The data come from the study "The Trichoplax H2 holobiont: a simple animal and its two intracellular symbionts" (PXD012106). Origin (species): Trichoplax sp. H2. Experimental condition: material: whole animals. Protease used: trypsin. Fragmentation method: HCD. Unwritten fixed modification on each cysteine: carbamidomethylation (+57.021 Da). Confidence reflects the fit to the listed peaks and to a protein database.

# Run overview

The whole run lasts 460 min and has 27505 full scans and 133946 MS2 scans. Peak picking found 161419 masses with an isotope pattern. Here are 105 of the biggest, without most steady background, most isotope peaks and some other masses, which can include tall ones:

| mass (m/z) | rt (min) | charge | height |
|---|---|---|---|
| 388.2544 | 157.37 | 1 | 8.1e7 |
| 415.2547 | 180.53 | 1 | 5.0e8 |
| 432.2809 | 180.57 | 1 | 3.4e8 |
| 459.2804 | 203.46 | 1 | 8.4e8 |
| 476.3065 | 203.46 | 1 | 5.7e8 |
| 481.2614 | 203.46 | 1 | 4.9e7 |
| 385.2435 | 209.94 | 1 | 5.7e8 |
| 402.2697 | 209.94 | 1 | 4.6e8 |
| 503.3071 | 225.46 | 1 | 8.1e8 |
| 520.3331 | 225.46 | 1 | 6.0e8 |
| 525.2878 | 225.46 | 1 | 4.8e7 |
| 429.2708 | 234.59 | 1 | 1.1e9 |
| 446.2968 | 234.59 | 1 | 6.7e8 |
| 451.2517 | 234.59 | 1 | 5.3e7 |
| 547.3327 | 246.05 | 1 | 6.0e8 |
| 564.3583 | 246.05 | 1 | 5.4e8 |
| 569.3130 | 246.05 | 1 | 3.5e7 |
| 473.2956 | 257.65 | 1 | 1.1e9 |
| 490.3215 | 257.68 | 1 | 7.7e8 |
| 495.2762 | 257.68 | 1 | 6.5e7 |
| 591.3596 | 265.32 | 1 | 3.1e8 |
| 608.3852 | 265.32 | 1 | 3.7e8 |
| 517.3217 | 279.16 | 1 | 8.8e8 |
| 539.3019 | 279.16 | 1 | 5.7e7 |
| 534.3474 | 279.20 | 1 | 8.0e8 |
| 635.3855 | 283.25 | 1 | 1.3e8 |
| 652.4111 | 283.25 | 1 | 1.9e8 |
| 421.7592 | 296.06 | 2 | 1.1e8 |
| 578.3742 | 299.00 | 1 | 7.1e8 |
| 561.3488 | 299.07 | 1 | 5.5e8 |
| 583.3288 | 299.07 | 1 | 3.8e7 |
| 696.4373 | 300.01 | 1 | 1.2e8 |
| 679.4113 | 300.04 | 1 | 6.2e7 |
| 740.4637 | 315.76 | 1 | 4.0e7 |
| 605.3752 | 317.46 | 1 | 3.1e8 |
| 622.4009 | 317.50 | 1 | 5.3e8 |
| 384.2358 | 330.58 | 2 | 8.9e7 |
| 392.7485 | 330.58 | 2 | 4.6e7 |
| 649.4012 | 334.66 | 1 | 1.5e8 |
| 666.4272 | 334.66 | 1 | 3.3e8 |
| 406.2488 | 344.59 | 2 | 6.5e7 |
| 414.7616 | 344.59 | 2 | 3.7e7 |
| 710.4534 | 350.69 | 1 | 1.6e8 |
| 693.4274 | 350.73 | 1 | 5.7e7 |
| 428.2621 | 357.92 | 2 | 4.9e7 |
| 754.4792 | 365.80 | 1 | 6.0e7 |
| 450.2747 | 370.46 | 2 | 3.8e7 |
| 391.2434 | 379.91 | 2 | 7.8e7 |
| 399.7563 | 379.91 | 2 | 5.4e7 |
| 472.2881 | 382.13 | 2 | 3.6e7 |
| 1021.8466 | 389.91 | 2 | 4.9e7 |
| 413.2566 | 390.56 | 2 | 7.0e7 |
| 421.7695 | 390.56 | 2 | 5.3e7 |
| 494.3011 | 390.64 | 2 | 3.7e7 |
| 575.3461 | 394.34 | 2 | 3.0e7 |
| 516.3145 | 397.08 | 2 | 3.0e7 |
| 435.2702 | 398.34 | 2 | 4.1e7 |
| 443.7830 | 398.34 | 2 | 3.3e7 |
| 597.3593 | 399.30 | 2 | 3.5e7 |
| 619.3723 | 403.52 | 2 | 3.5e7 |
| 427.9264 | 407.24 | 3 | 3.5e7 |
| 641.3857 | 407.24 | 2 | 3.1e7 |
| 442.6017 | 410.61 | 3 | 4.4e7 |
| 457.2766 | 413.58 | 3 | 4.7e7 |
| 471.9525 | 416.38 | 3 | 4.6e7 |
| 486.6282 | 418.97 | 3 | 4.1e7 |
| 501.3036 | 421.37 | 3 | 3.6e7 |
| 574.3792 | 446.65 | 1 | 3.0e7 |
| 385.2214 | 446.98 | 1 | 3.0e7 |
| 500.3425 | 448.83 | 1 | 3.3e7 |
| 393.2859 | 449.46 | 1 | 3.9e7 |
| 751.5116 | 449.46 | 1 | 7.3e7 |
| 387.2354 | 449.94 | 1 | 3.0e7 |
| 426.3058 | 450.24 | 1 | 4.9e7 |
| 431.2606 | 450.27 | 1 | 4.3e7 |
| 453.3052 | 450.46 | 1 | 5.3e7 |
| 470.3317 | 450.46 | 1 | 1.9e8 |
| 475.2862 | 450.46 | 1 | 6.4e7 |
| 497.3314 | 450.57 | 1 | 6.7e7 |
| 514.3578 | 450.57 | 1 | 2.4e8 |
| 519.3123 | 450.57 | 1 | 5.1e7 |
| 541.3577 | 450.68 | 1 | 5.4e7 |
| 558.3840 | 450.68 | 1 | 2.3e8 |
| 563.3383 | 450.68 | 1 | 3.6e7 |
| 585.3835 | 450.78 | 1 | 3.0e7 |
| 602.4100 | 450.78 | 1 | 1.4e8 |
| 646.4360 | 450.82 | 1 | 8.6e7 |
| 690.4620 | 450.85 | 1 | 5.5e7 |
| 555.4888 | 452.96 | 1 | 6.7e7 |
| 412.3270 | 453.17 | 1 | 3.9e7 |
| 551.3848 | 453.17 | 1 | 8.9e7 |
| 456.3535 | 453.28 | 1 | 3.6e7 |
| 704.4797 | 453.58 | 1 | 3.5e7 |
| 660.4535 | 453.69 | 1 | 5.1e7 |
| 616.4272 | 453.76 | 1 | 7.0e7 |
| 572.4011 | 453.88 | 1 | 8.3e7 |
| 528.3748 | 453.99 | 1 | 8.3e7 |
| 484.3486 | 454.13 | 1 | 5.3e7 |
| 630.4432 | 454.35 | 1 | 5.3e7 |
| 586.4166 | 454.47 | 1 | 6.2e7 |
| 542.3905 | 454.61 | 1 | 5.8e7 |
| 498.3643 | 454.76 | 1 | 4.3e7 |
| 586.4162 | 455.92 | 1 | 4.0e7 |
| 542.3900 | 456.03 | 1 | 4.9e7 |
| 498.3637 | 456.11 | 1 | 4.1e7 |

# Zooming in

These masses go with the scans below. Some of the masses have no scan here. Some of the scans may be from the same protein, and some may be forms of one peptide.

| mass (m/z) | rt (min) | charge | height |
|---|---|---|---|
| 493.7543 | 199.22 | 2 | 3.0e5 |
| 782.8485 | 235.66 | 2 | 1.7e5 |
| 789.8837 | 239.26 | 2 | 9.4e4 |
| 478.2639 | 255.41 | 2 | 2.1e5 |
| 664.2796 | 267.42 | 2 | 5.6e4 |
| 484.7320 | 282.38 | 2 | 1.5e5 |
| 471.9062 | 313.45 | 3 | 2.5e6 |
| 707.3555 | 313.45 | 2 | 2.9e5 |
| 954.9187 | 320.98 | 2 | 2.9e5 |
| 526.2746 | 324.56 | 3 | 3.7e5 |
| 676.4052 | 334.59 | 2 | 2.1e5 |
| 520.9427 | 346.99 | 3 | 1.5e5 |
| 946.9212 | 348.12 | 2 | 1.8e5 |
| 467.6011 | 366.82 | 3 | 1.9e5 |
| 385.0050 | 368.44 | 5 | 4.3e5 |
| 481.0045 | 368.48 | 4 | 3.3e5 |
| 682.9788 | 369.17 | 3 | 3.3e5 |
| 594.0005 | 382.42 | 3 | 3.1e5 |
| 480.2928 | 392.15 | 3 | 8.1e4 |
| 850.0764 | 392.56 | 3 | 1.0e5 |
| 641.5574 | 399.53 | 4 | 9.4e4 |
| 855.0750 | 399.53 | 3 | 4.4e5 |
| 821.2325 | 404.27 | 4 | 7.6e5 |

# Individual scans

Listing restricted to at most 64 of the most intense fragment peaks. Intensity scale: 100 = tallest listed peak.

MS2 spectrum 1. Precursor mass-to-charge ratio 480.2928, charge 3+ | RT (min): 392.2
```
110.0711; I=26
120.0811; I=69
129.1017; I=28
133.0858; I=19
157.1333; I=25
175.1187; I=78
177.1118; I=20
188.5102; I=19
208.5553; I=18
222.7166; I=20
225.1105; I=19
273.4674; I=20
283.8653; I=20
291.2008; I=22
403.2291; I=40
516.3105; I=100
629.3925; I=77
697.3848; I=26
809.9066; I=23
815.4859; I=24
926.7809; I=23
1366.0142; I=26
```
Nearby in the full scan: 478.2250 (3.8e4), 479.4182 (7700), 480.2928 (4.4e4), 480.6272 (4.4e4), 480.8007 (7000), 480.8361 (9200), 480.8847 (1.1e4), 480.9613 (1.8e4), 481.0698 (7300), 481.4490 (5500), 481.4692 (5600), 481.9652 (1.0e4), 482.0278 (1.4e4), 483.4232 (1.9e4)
Fragment matches:
* 516.3105 = y4
* 175.1187 = y1
* 629.3925 = y5
* 403.2291 = y3
* 697.3848 = b7
Potential peptides:
1. KSDVAPVLIILDR (90%)
From: Vacuolar protein sorting-associated protein 45 (TRIADDRAFT_22566, B3RRU0, Trichoplax adhaerens)

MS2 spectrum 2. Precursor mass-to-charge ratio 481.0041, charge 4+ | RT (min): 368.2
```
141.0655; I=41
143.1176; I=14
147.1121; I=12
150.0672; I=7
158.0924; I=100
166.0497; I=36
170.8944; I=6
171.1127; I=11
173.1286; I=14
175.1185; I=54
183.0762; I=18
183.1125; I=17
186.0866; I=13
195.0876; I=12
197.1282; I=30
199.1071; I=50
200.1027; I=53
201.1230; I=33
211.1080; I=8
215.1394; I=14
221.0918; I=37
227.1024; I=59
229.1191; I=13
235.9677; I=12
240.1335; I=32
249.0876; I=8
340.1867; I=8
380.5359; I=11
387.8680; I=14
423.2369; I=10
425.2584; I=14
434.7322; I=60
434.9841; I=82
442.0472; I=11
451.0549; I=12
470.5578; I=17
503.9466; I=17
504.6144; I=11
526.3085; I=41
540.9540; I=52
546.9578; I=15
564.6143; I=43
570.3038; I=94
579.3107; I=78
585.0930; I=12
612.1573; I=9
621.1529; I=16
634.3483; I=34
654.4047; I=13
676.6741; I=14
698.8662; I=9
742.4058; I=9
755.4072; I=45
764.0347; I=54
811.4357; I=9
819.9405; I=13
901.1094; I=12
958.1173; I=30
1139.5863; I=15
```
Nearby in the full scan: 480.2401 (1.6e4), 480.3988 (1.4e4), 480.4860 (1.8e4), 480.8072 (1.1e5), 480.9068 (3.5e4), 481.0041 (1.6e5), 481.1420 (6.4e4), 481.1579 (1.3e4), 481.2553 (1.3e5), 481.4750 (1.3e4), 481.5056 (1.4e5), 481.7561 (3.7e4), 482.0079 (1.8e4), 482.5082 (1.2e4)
Fragment matches:
* 158.0924 = a2
* 570.3038 = y9(2+)
* 434.9841 = y14(4+) M+1
* 579.3107 = y14(3+)
* 434.7322 = y14(4+)
* 175.1185 = y1
* 755.4072 = y12(2+)
* 526.3085 = y4
* 634.3483 = y10(2+)
* 503.9466 = y12(3+)
* 546.9578 = y13(3+)
* 1139.5863 = y9
* 425.2584 = y3
* 186.0866 = b2
* 654.4047 = y5
* 819.9405 = y13(2+)
* 380.5359 = y9(3+)
* 423.2369 = y10(3+)
* 811.4357 = y13-NH3(2+)
* 698.8662 = y11(2+)
* 340.1867 = int PEL
Potential peptides:
1. NAPELEKPECVKTHLR (99%)
From: 40S ribosomal protein S15 (TRIADDRAFT_35692, B3RSP2, Trichoplax adhaerens)

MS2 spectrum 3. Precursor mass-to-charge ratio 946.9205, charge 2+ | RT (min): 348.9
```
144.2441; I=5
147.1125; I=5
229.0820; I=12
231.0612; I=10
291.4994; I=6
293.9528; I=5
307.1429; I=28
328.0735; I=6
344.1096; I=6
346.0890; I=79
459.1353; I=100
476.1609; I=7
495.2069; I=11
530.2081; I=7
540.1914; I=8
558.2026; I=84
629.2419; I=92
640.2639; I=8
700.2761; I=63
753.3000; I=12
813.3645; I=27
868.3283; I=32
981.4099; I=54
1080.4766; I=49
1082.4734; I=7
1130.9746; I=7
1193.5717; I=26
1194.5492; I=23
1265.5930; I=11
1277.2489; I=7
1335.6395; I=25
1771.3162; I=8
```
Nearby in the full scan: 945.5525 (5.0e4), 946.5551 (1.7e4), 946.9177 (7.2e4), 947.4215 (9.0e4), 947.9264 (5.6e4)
Fragment matches:
* 459.1353 = b4
* 629.2419 = b6
* 558.2026 = b5
* 346.0890 = int DDD
* 700.2761 = b7
* 981.4099 = y9
* 1080.4766 = y10
* 868.3283 = y8
* 307.1429 = y2
* 813.3645 = b8
* 1193.5717 = y11
* 1335.6395 = y13
* 229.0820 = b2
* 753.3000 = y7
* 495.2069 = y4
* 231.0612 = int DD
* 540.1914 = b5-H2O
* 530.2081 = a5
* 344.1096 = b3
* 147.1125 = y1
Potential peptides:
1. [Acetyl]-ADDDVAALVIDNGSGMCK (99%)
From: Non-muscle actin 6.2 (TRIADDRAFT_63375, B3S5E4, Trichoplax adhaerens)

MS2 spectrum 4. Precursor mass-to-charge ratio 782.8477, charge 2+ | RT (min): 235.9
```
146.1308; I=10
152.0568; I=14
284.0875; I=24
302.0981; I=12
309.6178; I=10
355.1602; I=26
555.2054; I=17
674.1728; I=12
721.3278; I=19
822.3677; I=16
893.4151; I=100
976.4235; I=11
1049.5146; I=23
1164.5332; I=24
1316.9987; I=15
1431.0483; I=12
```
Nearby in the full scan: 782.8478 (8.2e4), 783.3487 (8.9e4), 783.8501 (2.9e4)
Fragment matches:
* 893.4151 = y8
* 284.0875 = b3-H2O
* 1164.5332 = y11
* 1049.5146 = y10
* 721.3278 = y6
* 555.2054 = b6-H2O
* 822.3677 = y7
* 302.0981 = b3
Potential peptides:
1. EGDVDGVATSECAVR (40%)
2. something else (60%)

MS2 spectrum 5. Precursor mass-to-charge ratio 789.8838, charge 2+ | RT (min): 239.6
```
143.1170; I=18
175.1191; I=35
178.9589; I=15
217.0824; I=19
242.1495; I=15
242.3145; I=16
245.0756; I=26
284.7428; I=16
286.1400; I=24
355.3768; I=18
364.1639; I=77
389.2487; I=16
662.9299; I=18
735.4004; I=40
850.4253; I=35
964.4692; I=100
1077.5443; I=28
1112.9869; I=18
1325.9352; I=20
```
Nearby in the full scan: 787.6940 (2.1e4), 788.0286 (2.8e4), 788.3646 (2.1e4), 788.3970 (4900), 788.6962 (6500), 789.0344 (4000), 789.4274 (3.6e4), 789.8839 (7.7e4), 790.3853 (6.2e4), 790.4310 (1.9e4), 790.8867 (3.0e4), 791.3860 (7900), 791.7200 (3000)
Fragment matches:
* 964.4692 = y9
* 735.4004 = y7
* 175.1191 = y1
* 850.4253 = y8
* 1077.5443 = y10
* 245.0756 = int DE
* 286.1400 = b3
* 217.0824 = int ES
* 143.1170 = a2
* 389.2487 = y3
Potential peptides:
1. VADESINDGSTTTIR (99%)
From: Caffeoyl-CoA O-methyltransferase (TRIADDRAFT_33765, B3SD93, Trichoplax adhaerens)

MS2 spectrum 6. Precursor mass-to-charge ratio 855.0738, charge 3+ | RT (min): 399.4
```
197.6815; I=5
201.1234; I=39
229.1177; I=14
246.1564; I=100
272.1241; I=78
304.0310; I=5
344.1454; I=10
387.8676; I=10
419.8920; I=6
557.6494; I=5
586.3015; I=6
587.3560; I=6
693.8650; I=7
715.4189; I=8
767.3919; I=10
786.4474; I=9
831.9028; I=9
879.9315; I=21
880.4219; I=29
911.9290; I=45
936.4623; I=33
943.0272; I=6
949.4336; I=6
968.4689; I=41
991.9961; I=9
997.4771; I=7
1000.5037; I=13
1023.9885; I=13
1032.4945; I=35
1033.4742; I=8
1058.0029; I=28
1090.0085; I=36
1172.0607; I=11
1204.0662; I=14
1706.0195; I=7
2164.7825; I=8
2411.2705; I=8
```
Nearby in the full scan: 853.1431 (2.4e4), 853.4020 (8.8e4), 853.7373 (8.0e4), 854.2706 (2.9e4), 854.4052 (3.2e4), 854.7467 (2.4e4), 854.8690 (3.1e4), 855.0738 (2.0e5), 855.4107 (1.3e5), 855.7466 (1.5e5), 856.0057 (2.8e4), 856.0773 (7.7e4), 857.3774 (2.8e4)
Fragment matches:
* 246.1564 = y2
* 272.1241 = b3
* 911.9290 = y15(2+)
* 968.4689 = y16(2+)
* 201.1234 = int DL-CO
* 1090.0085 = y18(2+)
* 1032.4945 = y17(2+)
* 936.4623 = y16-CH4SO(2+)
* 879.9315 = y15-CH4SO(2+)
* 1204.0662 = y20(2+)
* 229.1177 = int DL
* 1000.5037 = y17-CH4SO(2+)
* 1023.9885 = y17-NH3(2+)
* 1172.0607 = y20-CH4SO(2+)
* 767.3919 = y13(2+)
* 344.1454 = int DLD
* 831.9028 = y14(2+)
* 786.4474 = y7
* 715.4189 = y6
* 693.8650 = y12(2+)
* 587.3560 = y5
Potential peptides:
1. GVDLDQLCEM[Oxidation]SREDLAQLLDAR (99%)
From: 40S ribosomal protein S15 (TRIADDRAFT_35692, B3RSP2, Trichoplax adhaerens)

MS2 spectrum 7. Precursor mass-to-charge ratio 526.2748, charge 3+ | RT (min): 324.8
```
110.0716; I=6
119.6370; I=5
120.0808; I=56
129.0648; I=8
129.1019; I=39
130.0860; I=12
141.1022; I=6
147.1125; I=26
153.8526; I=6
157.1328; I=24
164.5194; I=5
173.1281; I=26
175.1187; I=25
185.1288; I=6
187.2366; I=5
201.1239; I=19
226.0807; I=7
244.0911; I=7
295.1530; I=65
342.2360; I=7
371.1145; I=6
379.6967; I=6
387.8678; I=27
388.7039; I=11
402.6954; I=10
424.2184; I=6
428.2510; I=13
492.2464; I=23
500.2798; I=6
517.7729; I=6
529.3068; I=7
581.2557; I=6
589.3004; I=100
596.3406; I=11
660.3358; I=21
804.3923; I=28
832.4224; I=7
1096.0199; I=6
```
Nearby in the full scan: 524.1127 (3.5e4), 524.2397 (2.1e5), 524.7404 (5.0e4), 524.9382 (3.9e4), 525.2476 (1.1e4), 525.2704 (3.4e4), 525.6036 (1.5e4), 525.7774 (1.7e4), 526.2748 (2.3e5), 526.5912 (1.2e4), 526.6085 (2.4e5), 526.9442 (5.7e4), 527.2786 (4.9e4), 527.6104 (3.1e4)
Fragment matches:
* 589.3004 = y5
* 295.1530 = y5(2+)
* 129.1019 = y1-H2O
* 804.3923 = b7
* 147.1125 = y1
* 173.1281 = int IS-CO
* 157.1328 = int AL-CO
* 492.2464 = y4
* 660.3358 = y6
* 201.1239 = int IS
* 428.2510 = y4-CH4SO
* 130.0860 = y1-NH3
* 596.3406 = y6-CH4SO
* 402.6954 = b7(2+)
* 185.1288 = int AL
Potential peptides:
1. M[Oxidation]QKEISALAPPTM[Oxidation]K (90%)
From: Non-muscle actin 6.2 (TRIADDRAFT_63375, B3S5E4, Trichoplax adhaerens)

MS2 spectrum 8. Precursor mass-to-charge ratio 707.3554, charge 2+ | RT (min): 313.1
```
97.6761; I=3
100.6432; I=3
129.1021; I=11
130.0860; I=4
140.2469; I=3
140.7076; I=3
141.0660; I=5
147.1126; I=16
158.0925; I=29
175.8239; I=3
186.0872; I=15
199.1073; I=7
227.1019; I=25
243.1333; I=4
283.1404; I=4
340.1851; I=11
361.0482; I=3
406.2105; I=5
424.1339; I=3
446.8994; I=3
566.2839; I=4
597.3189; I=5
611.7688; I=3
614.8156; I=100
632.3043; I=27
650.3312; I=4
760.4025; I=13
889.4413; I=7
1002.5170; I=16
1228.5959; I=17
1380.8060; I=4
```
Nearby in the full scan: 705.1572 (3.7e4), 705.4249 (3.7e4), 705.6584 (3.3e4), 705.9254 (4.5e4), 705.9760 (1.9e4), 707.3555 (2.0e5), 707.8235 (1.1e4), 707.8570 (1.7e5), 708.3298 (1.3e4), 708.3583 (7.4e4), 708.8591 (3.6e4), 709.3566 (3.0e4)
Compared with scan 2, this peptide measures about 507.29 Da lighter. Recurring here: scan 2's b2. Moved by the same mass, divided by the ion's charge: scan 2's y5 to 147.1126 (y1 here), y9 to 632.3043 (y5 here), y13(2+) to 566.2839 (y9(2+) here).
Fragment matches:
* 614.8156 = y10(2+)
* 158.0925 = a2
* 632.3043 = y5
* 227.1019 = int PE
* 1002.5170 = y8
* 147.1126 = y1
* 186.0872 = b2
* 760.4025 = y6
* 129.1021 = y1-H2O
* 340.1851 = int PEL
* 889.4413 = y7
* 199.1073 = int PE-CO
* 597.3189 = int PELEK
* 406.2105 = y3
* 566.2839 = y9(2+)
* 650.3312 = y11(2+)
* 283.1404 = b3
* 243.1333 = int EL
* 130.0860 = y1-NH3
Potential peptides:
1. NAPELEKPECVK (99%)
From: 40S ribosomal protein S15 (TRIADDRAFT_35692, B3RSP2, Trichoplax adhaerens)

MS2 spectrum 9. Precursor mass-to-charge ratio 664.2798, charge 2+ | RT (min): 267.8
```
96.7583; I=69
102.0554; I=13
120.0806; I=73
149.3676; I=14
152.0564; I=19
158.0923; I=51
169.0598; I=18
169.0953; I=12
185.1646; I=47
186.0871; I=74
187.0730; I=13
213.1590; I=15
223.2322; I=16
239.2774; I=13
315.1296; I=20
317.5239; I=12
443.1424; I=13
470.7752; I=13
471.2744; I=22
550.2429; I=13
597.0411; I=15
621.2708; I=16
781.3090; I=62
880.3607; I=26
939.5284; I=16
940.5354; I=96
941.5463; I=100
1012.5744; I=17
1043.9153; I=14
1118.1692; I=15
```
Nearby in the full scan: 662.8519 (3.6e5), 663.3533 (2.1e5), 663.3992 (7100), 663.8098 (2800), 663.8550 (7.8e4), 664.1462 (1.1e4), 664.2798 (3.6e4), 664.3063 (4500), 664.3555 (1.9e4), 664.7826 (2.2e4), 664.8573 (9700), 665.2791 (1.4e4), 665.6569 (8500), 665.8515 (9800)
Fragment matches:
* 120.0806 = F immonium
* 781.3090 = y6
* 158.0923 = y1-NH3
* 880.3607 = y7
* 621.2708 = y5
* 550.2429 = y4
* 102.0554 = E immonium
Potential peptides:
1. GGFGEVCACQSR (90%)
From: G protein-coupled receptor kinase (TRIADDRAFT_28308, B3S3B4, Trichoplax adhaerens)

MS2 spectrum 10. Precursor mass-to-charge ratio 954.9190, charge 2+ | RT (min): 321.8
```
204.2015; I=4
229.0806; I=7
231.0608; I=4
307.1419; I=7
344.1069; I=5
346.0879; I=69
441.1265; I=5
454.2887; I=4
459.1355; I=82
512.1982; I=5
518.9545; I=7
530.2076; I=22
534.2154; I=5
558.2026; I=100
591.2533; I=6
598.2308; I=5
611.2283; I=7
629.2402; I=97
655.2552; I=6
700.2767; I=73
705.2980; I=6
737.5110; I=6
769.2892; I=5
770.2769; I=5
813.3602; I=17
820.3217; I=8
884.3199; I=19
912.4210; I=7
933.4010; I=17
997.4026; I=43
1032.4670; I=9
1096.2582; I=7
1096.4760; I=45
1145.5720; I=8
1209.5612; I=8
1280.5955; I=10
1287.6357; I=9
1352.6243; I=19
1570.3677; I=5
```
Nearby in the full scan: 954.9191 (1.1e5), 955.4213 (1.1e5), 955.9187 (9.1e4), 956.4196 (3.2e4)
Relative to scan 3, this peptide measures about 16.00 Da heavier. Shared peaks include scan 3's b2, b3, b4, b5, b6, b7, b8 and y2. Moved by the same mass: that scan's y7 to 769.2892, y8 to 884.3199, y9 to 997.4026, y10 to 1096.4760, y11 to 1209.5612.
Fragment matches:
* 558.2026 = b5
* 629.2402 = b6
* 459.1355 = b4
* 700.2767 = b7
* 346.0879 = int DDD
* 1096.4760 = y10
* 997.4026 = y9
* 530.2076 = a5
* 884.3199 = y8
* 813.3602 = b8
* 933.4010 = y9-CH4SO
* 1280.5955 = y12
* 1287.6357 = y13-CH4SO
* 1209.5612 = y11
* 820.3217 = y8-CH4SO
* 611.2283 = b6-H2O
* 912.4210 = b9
* 307.1419 = y2
* 229.0806 = b2
* 705.2980 = y7-CH4SO
* 591.2533 = y6-CH4SO
* 655.2552 = y6
* 344.1069 = b3
* 598.2308 = y5
* 769.2892 = y7
* 441.1265 = b4-H2O
* 231.0608 = int DD
Potential peptides:
1. [Acetyl]-ADDDVAALVIDNGSGM[Oxidation]CK (99%)
From: Non-muscle actin 6.2 (TRIADDRAFT_63375, B3S5E4, Trichoplax adhaerens)

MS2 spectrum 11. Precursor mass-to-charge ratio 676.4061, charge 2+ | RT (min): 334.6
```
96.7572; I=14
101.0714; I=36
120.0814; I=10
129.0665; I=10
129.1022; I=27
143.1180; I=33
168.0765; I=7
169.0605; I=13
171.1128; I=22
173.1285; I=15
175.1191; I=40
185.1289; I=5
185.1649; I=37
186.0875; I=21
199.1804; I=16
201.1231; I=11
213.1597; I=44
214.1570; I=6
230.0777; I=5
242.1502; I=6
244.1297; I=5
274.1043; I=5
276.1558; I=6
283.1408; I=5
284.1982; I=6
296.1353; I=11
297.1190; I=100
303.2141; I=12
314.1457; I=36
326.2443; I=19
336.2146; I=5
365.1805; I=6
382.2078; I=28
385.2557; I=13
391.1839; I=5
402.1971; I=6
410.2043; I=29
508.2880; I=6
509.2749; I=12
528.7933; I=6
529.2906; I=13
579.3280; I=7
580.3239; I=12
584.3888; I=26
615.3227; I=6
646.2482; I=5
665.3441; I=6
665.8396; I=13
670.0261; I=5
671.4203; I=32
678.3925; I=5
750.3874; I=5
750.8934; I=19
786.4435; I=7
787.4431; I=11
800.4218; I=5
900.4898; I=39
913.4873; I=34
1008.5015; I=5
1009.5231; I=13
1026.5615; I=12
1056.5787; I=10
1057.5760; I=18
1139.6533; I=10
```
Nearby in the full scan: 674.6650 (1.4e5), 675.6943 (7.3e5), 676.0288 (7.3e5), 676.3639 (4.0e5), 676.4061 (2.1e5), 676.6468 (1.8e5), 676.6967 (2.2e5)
Fragment matches:
* 213.1597 = b2
* 175.1191 = y1
* 185.1649 = a2
* 101.0714 = Q immonium
* 913.4873 = y8
* 326.2443 = b3
* 385.2557 = y3
* 1026.5615 = y9
* 1139.6533 = y10
Potential peptides:
1. LVLIANNTQPIR (90%)
From: Large ribosomal subunit protein eL30 (TRIADDRAFT_64110, B3S295, Trichoplax adhaerens)
Probably co-isolated: QGQIVAVTGDGVNDSPALKR, charge 3, m/z 675.69; its peaks: b2 186.0875, y2 303.2141, b3 314.1457, y5 584.3888, y6 671.4203, y7 786.4435, y8 900.4898, y10 1056.5787

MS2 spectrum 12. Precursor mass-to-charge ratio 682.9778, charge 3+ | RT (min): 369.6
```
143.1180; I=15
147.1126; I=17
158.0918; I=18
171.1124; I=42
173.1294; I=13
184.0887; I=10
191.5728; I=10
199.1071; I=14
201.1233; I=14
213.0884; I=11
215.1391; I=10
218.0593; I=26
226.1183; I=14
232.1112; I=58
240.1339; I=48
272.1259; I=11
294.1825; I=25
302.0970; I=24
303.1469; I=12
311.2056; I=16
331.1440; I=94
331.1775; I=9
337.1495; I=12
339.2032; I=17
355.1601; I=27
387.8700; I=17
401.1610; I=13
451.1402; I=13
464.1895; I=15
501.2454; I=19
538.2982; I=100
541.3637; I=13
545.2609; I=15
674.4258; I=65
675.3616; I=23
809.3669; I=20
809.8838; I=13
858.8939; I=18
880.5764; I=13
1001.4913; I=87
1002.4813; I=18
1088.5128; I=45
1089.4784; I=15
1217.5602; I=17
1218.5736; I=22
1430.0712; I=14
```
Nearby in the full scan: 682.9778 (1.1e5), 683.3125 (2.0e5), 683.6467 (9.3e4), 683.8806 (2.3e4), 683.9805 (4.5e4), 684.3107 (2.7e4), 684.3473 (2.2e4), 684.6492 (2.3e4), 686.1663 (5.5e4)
Fragment matches:
* 538.2982 = y4
* 331.1440 = b3
* 1001.4913 = y8
* 1088.5128 = y9
* 171.1124 = b2
* 218.0593 = int GC
* 294.1825 = y2
* 302.0970 = int EDG
* 675.3616 = y5
* 1218.5736 = y10 M+1
* 809.3669 = y14(2+)
* 501.2454 = y8(2+)
* 858.8939 = y15(2+)
* 1217.5602 = y10
* 147.1126 = y1
* 143.1180 = a2
* 464.1895 = int PNDH
* 303.1469 = a3
* 272.1259 = int DGV
Potential peptides:
1. LGCVEDGVESPNDHPFFK (99%)
From: G protein-coupled receptor kinase (TRIADDRAFT_28308, B3S3B4, Trichoplax adhaerens)

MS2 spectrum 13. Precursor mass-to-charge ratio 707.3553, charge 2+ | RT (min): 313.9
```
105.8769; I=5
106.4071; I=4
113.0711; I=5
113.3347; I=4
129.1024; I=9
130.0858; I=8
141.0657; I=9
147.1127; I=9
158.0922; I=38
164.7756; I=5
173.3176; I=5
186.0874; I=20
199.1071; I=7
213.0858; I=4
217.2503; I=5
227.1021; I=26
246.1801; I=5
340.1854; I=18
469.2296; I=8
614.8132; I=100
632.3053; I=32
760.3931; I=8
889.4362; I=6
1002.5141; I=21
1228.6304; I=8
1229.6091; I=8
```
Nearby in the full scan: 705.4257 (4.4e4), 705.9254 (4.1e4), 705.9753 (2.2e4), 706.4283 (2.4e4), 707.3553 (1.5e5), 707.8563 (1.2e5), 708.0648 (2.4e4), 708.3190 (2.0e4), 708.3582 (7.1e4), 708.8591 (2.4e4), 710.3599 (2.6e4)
The same precursor as scan 8. Recurring here: that scan's b2, y1, y5, y6, y7, y8 and y10(2+).
Fragment matches:
* 614.8132 = y10(2+)
* 158.0922 = a2
* 632.3053 = y5
* 227.1021 = int PE
* 1002.5141 = y8
* 186.0874 = b2
* 340.1854 = int PEL
* 147.1127 = y1
* 129.1024 = y1-H2O
* 130.0858 = y1-NH3
* 760.3931 = y6
* 1228.6304 = y10
* 469.2296 = int PELE
* 199.1071 = int PE-CO
* 889.4362 = y7
* 246.1801 = y2
Potential peptides:
1. NAPELEKPECVK (99%)
From: 40S ribosomal protein S15 (TRIADDRAFT_35692, B3RSP2, Trichoplax adhaerens)

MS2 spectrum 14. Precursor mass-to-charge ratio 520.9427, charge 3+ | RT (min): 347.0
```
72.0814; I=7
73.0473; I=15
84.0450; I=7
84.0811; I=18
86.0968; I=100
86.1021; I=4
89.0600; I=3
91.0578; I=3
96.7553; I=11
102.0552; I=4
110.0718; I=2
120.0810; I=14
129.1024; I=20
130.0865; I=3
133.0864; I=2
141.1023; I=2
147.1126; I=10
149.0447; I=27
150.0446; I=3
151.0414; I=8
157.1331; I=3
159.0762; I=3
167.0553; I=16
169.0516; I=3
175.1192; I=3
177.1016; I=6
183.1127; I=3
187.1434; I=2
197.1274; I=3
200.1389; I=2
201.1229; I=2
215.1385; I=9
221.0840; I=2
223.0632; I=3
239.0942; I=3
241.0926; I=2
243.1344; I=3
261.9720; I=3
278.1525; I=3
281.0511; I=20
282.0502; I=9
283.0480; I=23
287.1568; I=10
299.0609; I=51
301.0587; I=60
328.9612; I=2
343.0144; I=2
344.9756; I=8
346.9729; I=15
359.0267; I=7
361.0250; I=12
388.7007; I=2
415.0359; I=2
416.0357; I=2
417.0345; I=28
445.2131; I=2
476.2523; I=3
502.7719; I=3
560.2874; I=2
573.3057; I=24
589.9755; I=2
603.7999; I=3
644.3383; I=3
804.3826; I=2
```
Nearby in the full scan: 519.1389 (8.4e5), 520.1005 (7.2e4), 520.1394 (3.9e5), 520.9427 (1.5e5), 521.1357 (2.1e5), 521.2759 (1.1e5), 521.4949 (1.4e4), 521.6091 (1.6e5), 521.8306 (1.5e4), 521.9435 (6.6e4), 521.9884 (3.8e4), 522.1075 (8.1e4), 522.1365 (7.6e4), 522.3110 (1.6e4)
Against scan 7, the neutral mass is about 16.00 Da lighter. Recurring here: that scan's b7 and y1. Shifted by that mass, divided by the ion's charge: that scan's y4 to 476.2523, y5 to 573.3057, y5(2+) to 287.1568, y6 to 644.3383.
Fragment matches:
* 86.0968 = L/I immonium
* 573.3057 = y5
* 129.1024 = y1-H2O
* 84.0811 = K-NH3 immonium
* 287.1568 = y5(2+)
* 147.1126 = y1
* 84.0450 = E-H2O immonium
* 102.0552 = E immonium
* 278.1525 = y2
* 476.2523 = y4
* 130.0865 = y1-NH3
* 644.3383 = y6
* 804.3826 = b7
Potential peptides:
1. M[Oxidation]QKEISALAPPTMK (90%)
From: Non-muscle actin 6.2 (TRIADDRAFT_63375, B3S5E4, Trichoplax adhaerens)

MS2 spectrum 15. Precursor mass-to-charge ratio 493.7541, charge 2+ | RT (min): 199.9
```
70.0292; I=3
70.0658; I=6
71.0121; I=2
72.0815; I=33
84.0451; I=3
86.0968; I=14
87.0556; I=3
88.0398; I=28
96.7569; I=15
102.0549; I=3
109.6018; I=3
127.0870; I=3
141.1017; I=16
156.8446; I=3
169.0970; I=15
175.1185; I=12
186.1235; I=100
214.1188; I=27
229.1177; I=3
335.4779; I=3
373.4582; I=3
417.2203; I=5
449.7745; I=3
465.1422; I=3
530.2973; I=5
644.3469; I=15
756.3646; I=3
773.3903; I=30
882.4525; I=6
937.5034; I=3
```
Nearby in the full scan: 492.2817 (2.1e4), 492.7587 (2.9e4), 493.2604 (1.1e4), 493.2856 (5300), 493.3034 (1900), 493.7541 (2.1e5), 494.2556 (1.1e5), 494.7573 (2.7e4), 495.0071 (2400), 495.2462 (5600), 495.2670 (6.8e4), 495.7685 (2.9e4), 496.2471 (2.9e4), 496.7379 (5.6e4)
Fragment matches:
* 186.1235 = a2
* 72.0815 = V immonium
* 773.3903 = y6
* 214.1188 = b2
* 644.3469 = y5
* 86.0968 = L/I immonium
* 175.1185 = y1
* 417.2203 = y3
* 756.3646 = y6-NH3
* 87.0556 = a1
* 229.1177 = int VE
* 102.0549 = E immonium
* 84.0451 = E-H2O immonium
Potential peptides:
1. NVENINQR (99%)
From: Large ribosomal subunit protein eL30 (TRIADDRAFT_64110, B3S295, Trichoplax adhaerens)

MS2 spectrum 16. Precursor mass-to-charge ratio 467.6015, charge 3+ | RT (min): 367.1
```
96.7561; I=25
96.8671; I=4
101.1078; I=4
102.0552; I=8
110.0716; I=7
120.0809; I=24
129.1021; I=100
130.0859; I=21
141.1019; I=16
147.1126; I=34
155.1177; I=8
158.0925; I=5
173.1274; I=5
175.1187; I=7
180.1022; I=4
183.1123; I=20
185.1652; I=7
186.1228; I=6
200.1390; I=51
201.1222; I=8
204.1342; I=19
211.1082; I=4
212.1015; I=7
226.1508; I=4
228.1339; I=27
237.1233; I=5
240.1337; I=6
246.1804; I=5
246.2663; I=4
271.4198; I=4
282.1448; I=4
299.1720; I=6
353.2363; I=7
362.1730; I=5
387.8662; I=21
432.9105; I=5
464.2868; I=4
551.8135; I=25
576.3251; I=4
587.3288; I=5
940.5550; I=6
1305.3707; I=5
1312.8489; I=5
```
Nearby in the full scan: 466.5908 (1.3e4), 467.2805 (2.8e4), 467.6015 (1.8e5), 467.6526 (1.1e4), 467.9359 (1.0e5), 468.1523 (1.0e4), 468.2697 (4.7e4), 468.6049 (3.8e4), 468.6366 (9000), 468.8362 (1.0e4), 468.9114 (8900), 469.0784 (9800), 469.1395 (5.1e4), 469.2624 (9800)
Fragment matches:
* 129.1021 = y1-H2O
* 200.1390 = a2
* 147.1126 = y1
* 228.1339 = b2
* 551.8135 = y10(2+)
* 120.0809 = F immonium
* 130.0859 = y1-NH3
* 353.2363 = y6(2+)
* 299.1720 = b3
* 587.3288 = y11(2+)
* 246.1804 = y2
* 282.1448 = b3-NH3
* 464.2868 = y4
* 211.1082 = b2-NH3
* 101.1078 = K immonium
Potential peptides:
1. NLAPNADIKAFVK (99%)
From: Trehalase (TRIADDRAFT_64009, B3RZE8, Trichoplax adhaerens)

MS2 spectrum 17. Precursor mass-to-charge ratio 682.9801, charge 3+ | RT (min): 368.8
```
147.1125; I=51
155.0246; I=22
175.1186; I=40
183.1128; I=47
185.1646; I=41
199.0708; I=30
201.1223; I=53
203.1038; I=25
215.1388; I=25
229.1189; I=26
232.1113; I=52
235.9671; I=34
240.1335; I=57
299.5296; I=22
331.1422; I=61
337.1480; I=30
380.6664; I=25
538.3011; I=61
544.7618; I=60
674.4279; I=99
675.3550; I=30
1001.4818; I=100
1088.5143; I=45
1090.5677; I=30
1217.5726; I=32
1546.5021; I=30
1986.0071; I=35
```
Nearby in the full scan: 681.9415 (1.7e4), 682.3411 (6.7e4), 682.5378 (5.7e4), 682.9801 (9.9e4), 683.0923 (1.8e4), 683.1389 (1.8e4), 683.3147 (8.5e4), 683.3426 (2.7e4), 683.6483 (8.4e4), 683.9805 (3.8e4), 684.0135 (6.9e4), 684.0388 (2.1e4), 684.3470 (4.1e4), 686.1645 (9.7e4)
The same precursor as scan 12. Recurring here: scan 12's b3, y1, y4, y5, y8 and y9.
Fragment matches:
* 1001.4818 = y8
* 331.1422 = b3
* 538.3011 = y4
* 544.7618 = y9(2+)
* 147.1125 = y1
* 1088.5143 = y9
* 675.3550 = y5
Potential peptides:
1. LGCVEDGVESPNDHPFFK (90%)
From: G protein-coupled receptor kinase (TRIADDRAFT_28308, B3S3B4, Trichoplax adhaerens)

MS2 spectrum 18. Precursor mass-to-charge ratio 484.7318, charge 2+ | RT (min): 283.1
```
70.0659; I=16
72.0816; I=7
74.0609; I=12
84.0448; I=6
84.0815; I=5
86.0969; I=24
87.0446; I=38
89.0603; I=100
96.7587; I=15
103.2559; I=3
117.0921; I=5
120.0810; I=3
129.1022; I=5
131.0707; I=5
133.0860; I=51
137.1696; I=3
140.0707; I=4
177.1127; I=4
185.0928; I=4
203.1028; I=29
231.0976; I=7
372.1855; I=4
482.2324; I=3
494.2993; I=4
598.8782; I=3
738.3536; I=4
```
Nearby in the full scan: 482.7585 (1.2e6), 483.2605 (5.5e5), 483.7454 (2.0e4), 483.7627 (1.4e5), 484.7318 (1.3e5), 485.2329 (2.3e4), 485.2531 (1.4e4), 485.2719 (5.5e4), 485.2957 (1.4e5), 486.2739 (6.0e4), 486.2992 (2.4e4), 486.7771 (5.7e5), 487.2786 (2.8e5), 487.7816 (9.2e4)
Fragment matches: nothing assigned
Potential peptides: unidentified

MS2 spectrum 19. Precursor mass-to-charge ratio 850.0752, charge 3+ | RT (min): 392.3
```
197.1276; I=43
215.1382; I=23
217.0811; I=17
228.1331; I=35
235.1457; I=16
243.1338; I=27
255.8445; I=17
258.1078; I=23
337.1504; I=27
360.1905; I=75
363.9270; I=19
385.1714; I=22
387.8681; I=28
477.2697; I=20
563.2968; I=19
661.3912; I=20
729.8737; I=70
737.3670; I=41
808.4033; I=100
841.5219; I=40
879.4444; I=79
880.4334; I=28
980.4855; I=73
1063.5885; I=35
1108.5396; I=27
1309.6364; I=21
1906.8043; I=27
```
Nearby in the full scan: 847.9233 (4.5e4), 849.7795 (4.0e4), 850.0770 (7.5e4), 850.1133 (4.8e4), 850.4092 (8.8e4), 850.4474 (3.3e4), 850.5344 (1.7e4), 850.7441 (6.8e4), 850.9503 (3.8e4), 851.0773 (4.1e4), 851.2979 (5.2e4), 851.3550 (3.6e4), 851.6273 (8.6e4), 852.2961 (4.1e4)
Fragment matches:
* 808.4033 = y8
* 879.4444 = y9
* 360.1905 = b3-H2O
* 980.4855 = y10
* 197.1276 = b2-H2O
* 737.3670 = y7
* 1108.5396 = y11
* 243.1338 = int LE
* 258.1078 = int EQ
* 215.1382 = b2
* 1309.6364 = b11
* 661.3912 = b6
* 477.2697 = b4
* 563.2968 = y5
Potential peptides:
1. LTYVALDFEQEMQTAASSSSLEK (90%)
From: Non-muscle actin 6.2 (TRIADDRAFT_63375, B3S5E4, Trichoplax adhaerens)

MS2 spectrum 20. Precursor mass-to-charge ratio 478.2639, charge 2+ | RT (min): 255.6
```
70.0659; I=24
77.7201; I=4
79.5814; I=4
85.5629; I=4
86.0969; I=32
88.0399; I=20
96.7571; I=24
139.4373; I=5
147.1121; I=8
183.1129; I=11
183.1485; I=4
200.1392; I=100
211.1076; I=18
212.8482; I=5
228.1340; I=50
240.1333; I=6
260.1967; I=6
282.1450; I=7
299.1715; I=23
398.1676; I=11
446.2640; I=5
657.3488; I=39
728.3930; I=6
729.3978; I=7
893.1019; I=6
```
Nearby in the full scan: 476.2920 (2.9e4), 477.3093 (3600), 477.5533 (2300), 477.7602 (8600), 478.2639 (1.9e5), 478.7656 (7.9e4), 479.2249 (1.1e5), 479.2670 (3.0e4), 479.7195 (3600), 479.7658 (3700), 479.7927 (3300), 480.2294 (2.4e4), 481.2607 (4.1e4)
Against scan 16, the neutral mass is about 445.27 Da lighter. Shared peaks include scan 16's b2, b3 and y1.
Fragment matches:
* 200.1392 = a2
* 228.1340 = b2
* 86.0969 = L/I immonium
* 70.0659 = P immonium
* 299.1715 = b3
* 88.0399 = D immonium
* 211.1076 = b2-NH3
* 398.1676 = int PNAD
* 147.1121 = y1
* 282.1450 = b3-NH3
* 728.3930 = y7
* 260.1967 = y2
* 446.2640 = y4
Potential peptides:
1. NLAPNADIK (99%)
From: Trehalase (TRIADDRAFT_64009, B3RZE8, Trichoplax adhaerens)

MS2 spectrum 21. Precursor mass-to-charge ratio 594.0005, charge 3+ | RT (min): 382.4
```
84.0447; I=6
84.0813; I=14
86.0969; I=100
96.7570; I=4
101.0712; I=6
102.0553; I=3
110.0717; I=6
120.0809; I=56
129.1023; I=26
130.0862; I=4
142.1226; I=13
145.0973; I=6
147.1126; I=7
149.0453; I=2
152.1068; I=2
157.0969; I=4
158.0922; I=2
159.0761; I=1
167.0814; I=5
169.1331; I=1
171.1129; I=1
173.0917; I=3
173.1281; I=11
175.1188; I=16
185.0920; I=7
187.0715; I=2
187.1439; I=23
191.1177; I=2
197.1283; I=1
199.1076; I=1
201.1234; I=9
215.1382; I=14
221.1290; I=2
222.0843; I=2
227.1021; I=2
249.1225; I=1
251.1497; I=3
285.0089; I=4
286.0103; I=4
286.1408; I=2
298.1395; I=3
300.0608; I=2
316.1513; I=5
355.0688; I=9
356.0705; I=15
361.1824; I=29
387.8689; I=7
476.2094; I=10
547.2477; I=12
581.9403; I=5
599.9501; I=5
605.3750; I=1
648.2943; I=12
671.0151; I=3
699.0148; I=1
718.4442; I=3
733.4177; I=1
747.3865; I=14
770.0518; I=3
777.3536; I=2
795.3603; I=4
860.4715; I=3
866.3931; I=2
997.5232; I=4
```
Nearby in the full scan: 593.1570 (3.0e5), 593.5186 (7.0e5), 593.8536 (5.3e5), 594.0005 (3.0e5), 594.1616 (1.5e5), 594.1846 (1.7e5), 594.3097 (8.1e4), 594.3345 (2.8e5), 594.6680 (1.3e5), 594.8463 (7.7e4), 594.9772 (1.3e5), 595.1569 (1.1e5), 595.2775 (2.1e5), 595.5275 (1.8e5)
Fragment matches:
* 86.0969 = L/I immonium
* 129.1023 = y1-H2O
* 747.3865 = y7
* 84.0813 = K-NH3 immonium
* 173.1281 = a2
* 201.1234 = b2
* 147.1126 = y1
* 84.0447 = E-H2O immonium
* 110.0717 = H immonium
* 316.1513 = b3
* 130.0862 = y1-NH3
* 997.5232 = y9
* 860.4715 = y8
* 102.0553 = E immonium
* 298.1395 = b3-H2O
* 286.1408 = int DLG
Potential peptides:
1. ISDLGLAIHIPSSETVK (90%)
From: G protein-coupled receptor kinase (TRIADDRAFT_28308, B3S3B4, Trichoplax adhaerens)

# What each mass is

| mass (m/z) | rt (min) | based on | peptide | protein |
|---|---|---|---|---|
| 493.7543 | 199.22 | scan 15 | NVENINQR | Large ribosomal subunit protein eL30 (B3S295) |
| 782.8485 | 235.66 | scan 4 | EGDVDGVATSECAVR (only a guess) | - |
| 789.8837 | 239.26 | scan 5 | VADESINDGSTTTIR | Caffeoyl-CoA O-methyltransferase (B3SD93) |
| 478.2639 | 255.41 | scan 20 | NLAPNADIK | Trehalase (B3RZE8) |
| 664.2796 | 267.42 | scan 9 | GGFGEVCACQSR | G protein-coupled receptor kinase (B3S3B4) |
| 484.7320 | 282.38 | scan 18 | unknown | - |
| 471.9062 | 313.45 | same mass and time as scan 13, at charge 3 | NAPELEKPECVK | 40S ribosomal protein S15 (B3RSP2) |
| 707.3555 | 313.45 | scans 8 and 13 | NAPELEKPECVK | 40S ribosomal protein S15 (B3RSP2) |
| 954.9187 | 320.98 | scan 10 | [Acetyl]-ADDDVAALVIDNGSGM[Oxidation]CK | Non-muscle actin 6.2 (B3S5E4) |
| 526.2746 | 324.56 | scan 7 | M[Oxidation]QKEISALAPPTM[Oxidation]K | Non-muscle actin 6.2 (B3S5E4) |
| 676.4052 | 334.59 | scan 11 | LVLIANNTQPIR | Large ribosomal subunit protein eL30 (B3S295) |
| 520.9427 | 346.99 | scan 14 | M[Oxidation]QKEISALAPPTMK | Non-muscle actin 6.2 (B3S5E4) |
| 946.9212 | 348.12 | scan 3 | [Acetyl]-ADDDVAALVIDNGSGMCK | Non-muscle actin 6.2 (B3S5E4) |
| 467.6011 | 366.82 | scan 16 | NLAPNADIKAFVK | Trehalase (B3RZE8) |
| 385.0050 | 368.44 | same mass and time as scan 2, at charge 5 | NAPELEKPECVKTHLR | 40S ribosomal protein S15 (B3RSP2) |
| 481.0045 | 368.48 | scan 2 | NAPELEKPECVKTHLR | 40S ribosomal protein S15 (B3RSP2) |
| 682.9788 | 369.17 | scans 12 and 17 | LGCVEDGVESPNDHPFFK | G protein-coupled receptor kinase (B3S3B4) |
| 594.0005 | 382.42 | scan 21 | ISDLGLAIHIPSSETVK | G protein-coupled receptor kinase (B3S3B4) |
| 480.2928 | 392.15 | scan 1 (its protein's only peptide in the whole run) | KSDVAPVLIILDR | Vacuolar protein sorting-associated protein 45 (B3RRU0) (rests on one peptide) |
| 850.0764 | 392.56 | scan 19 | LTYVALDFEQEMQTAASSSSLEK | Non-muscle actin 6.2 (B3S5E4) |
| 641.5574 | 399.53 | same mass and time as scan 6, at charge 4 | GVDLDQLCEM[Oxidation]SREDLAQLLDAR | 40S ribosomal protein S15 (B3RSP2) |
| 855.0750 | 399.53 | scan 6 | GVDLDQLCEM[Oxidation]SREDLAQLLDAR | 40S ribosomal protein S15 (B3RSP2) |
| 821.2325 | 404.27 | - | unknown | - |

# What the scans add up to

- Scans 2, 6, 8 and 13: 3 peptides of 40S ribosomal protein S15 (TRIADDRAFT_35692, B3RSP2, Trichoplax adhaerens). These scans cover residues 19-40 and 66-81 of its 145 residues.
- Scans 3, 7, 10, 14 and 19: 3 peptides of Non-muscle actin 6.2 (TRIADDRAFT_63375, B3S5E4, Trichoplax adhaerens). These scans cover residues 2-19, 217-239 and 314-327 of its 376 residues.
- Scans 9, 12, 17 and 21: 3 peptides of G protein-coupled receptor kinase (TRIADDRAFT_28308, B3S3B4, Trichoplax adhaerens). These scans cover residues 196-207, 329-345 and 434-451 of its 571 residues.
- Scans 11 and 15: 2 peptides of Large ribosomal subunit protein eL30 (TRIADDRAFT_64110, B3S295, Trichoplax adhaerens). These scans cover residues 10-17 and 45-56 of its 116 residues.
- Scans 16 and 20: 2 peptides of Trehalase (TRIADDRAFT_64009, B3RZE8, Trichoplax adhaerens). These scans cover residues 73-85 of its 588 residues.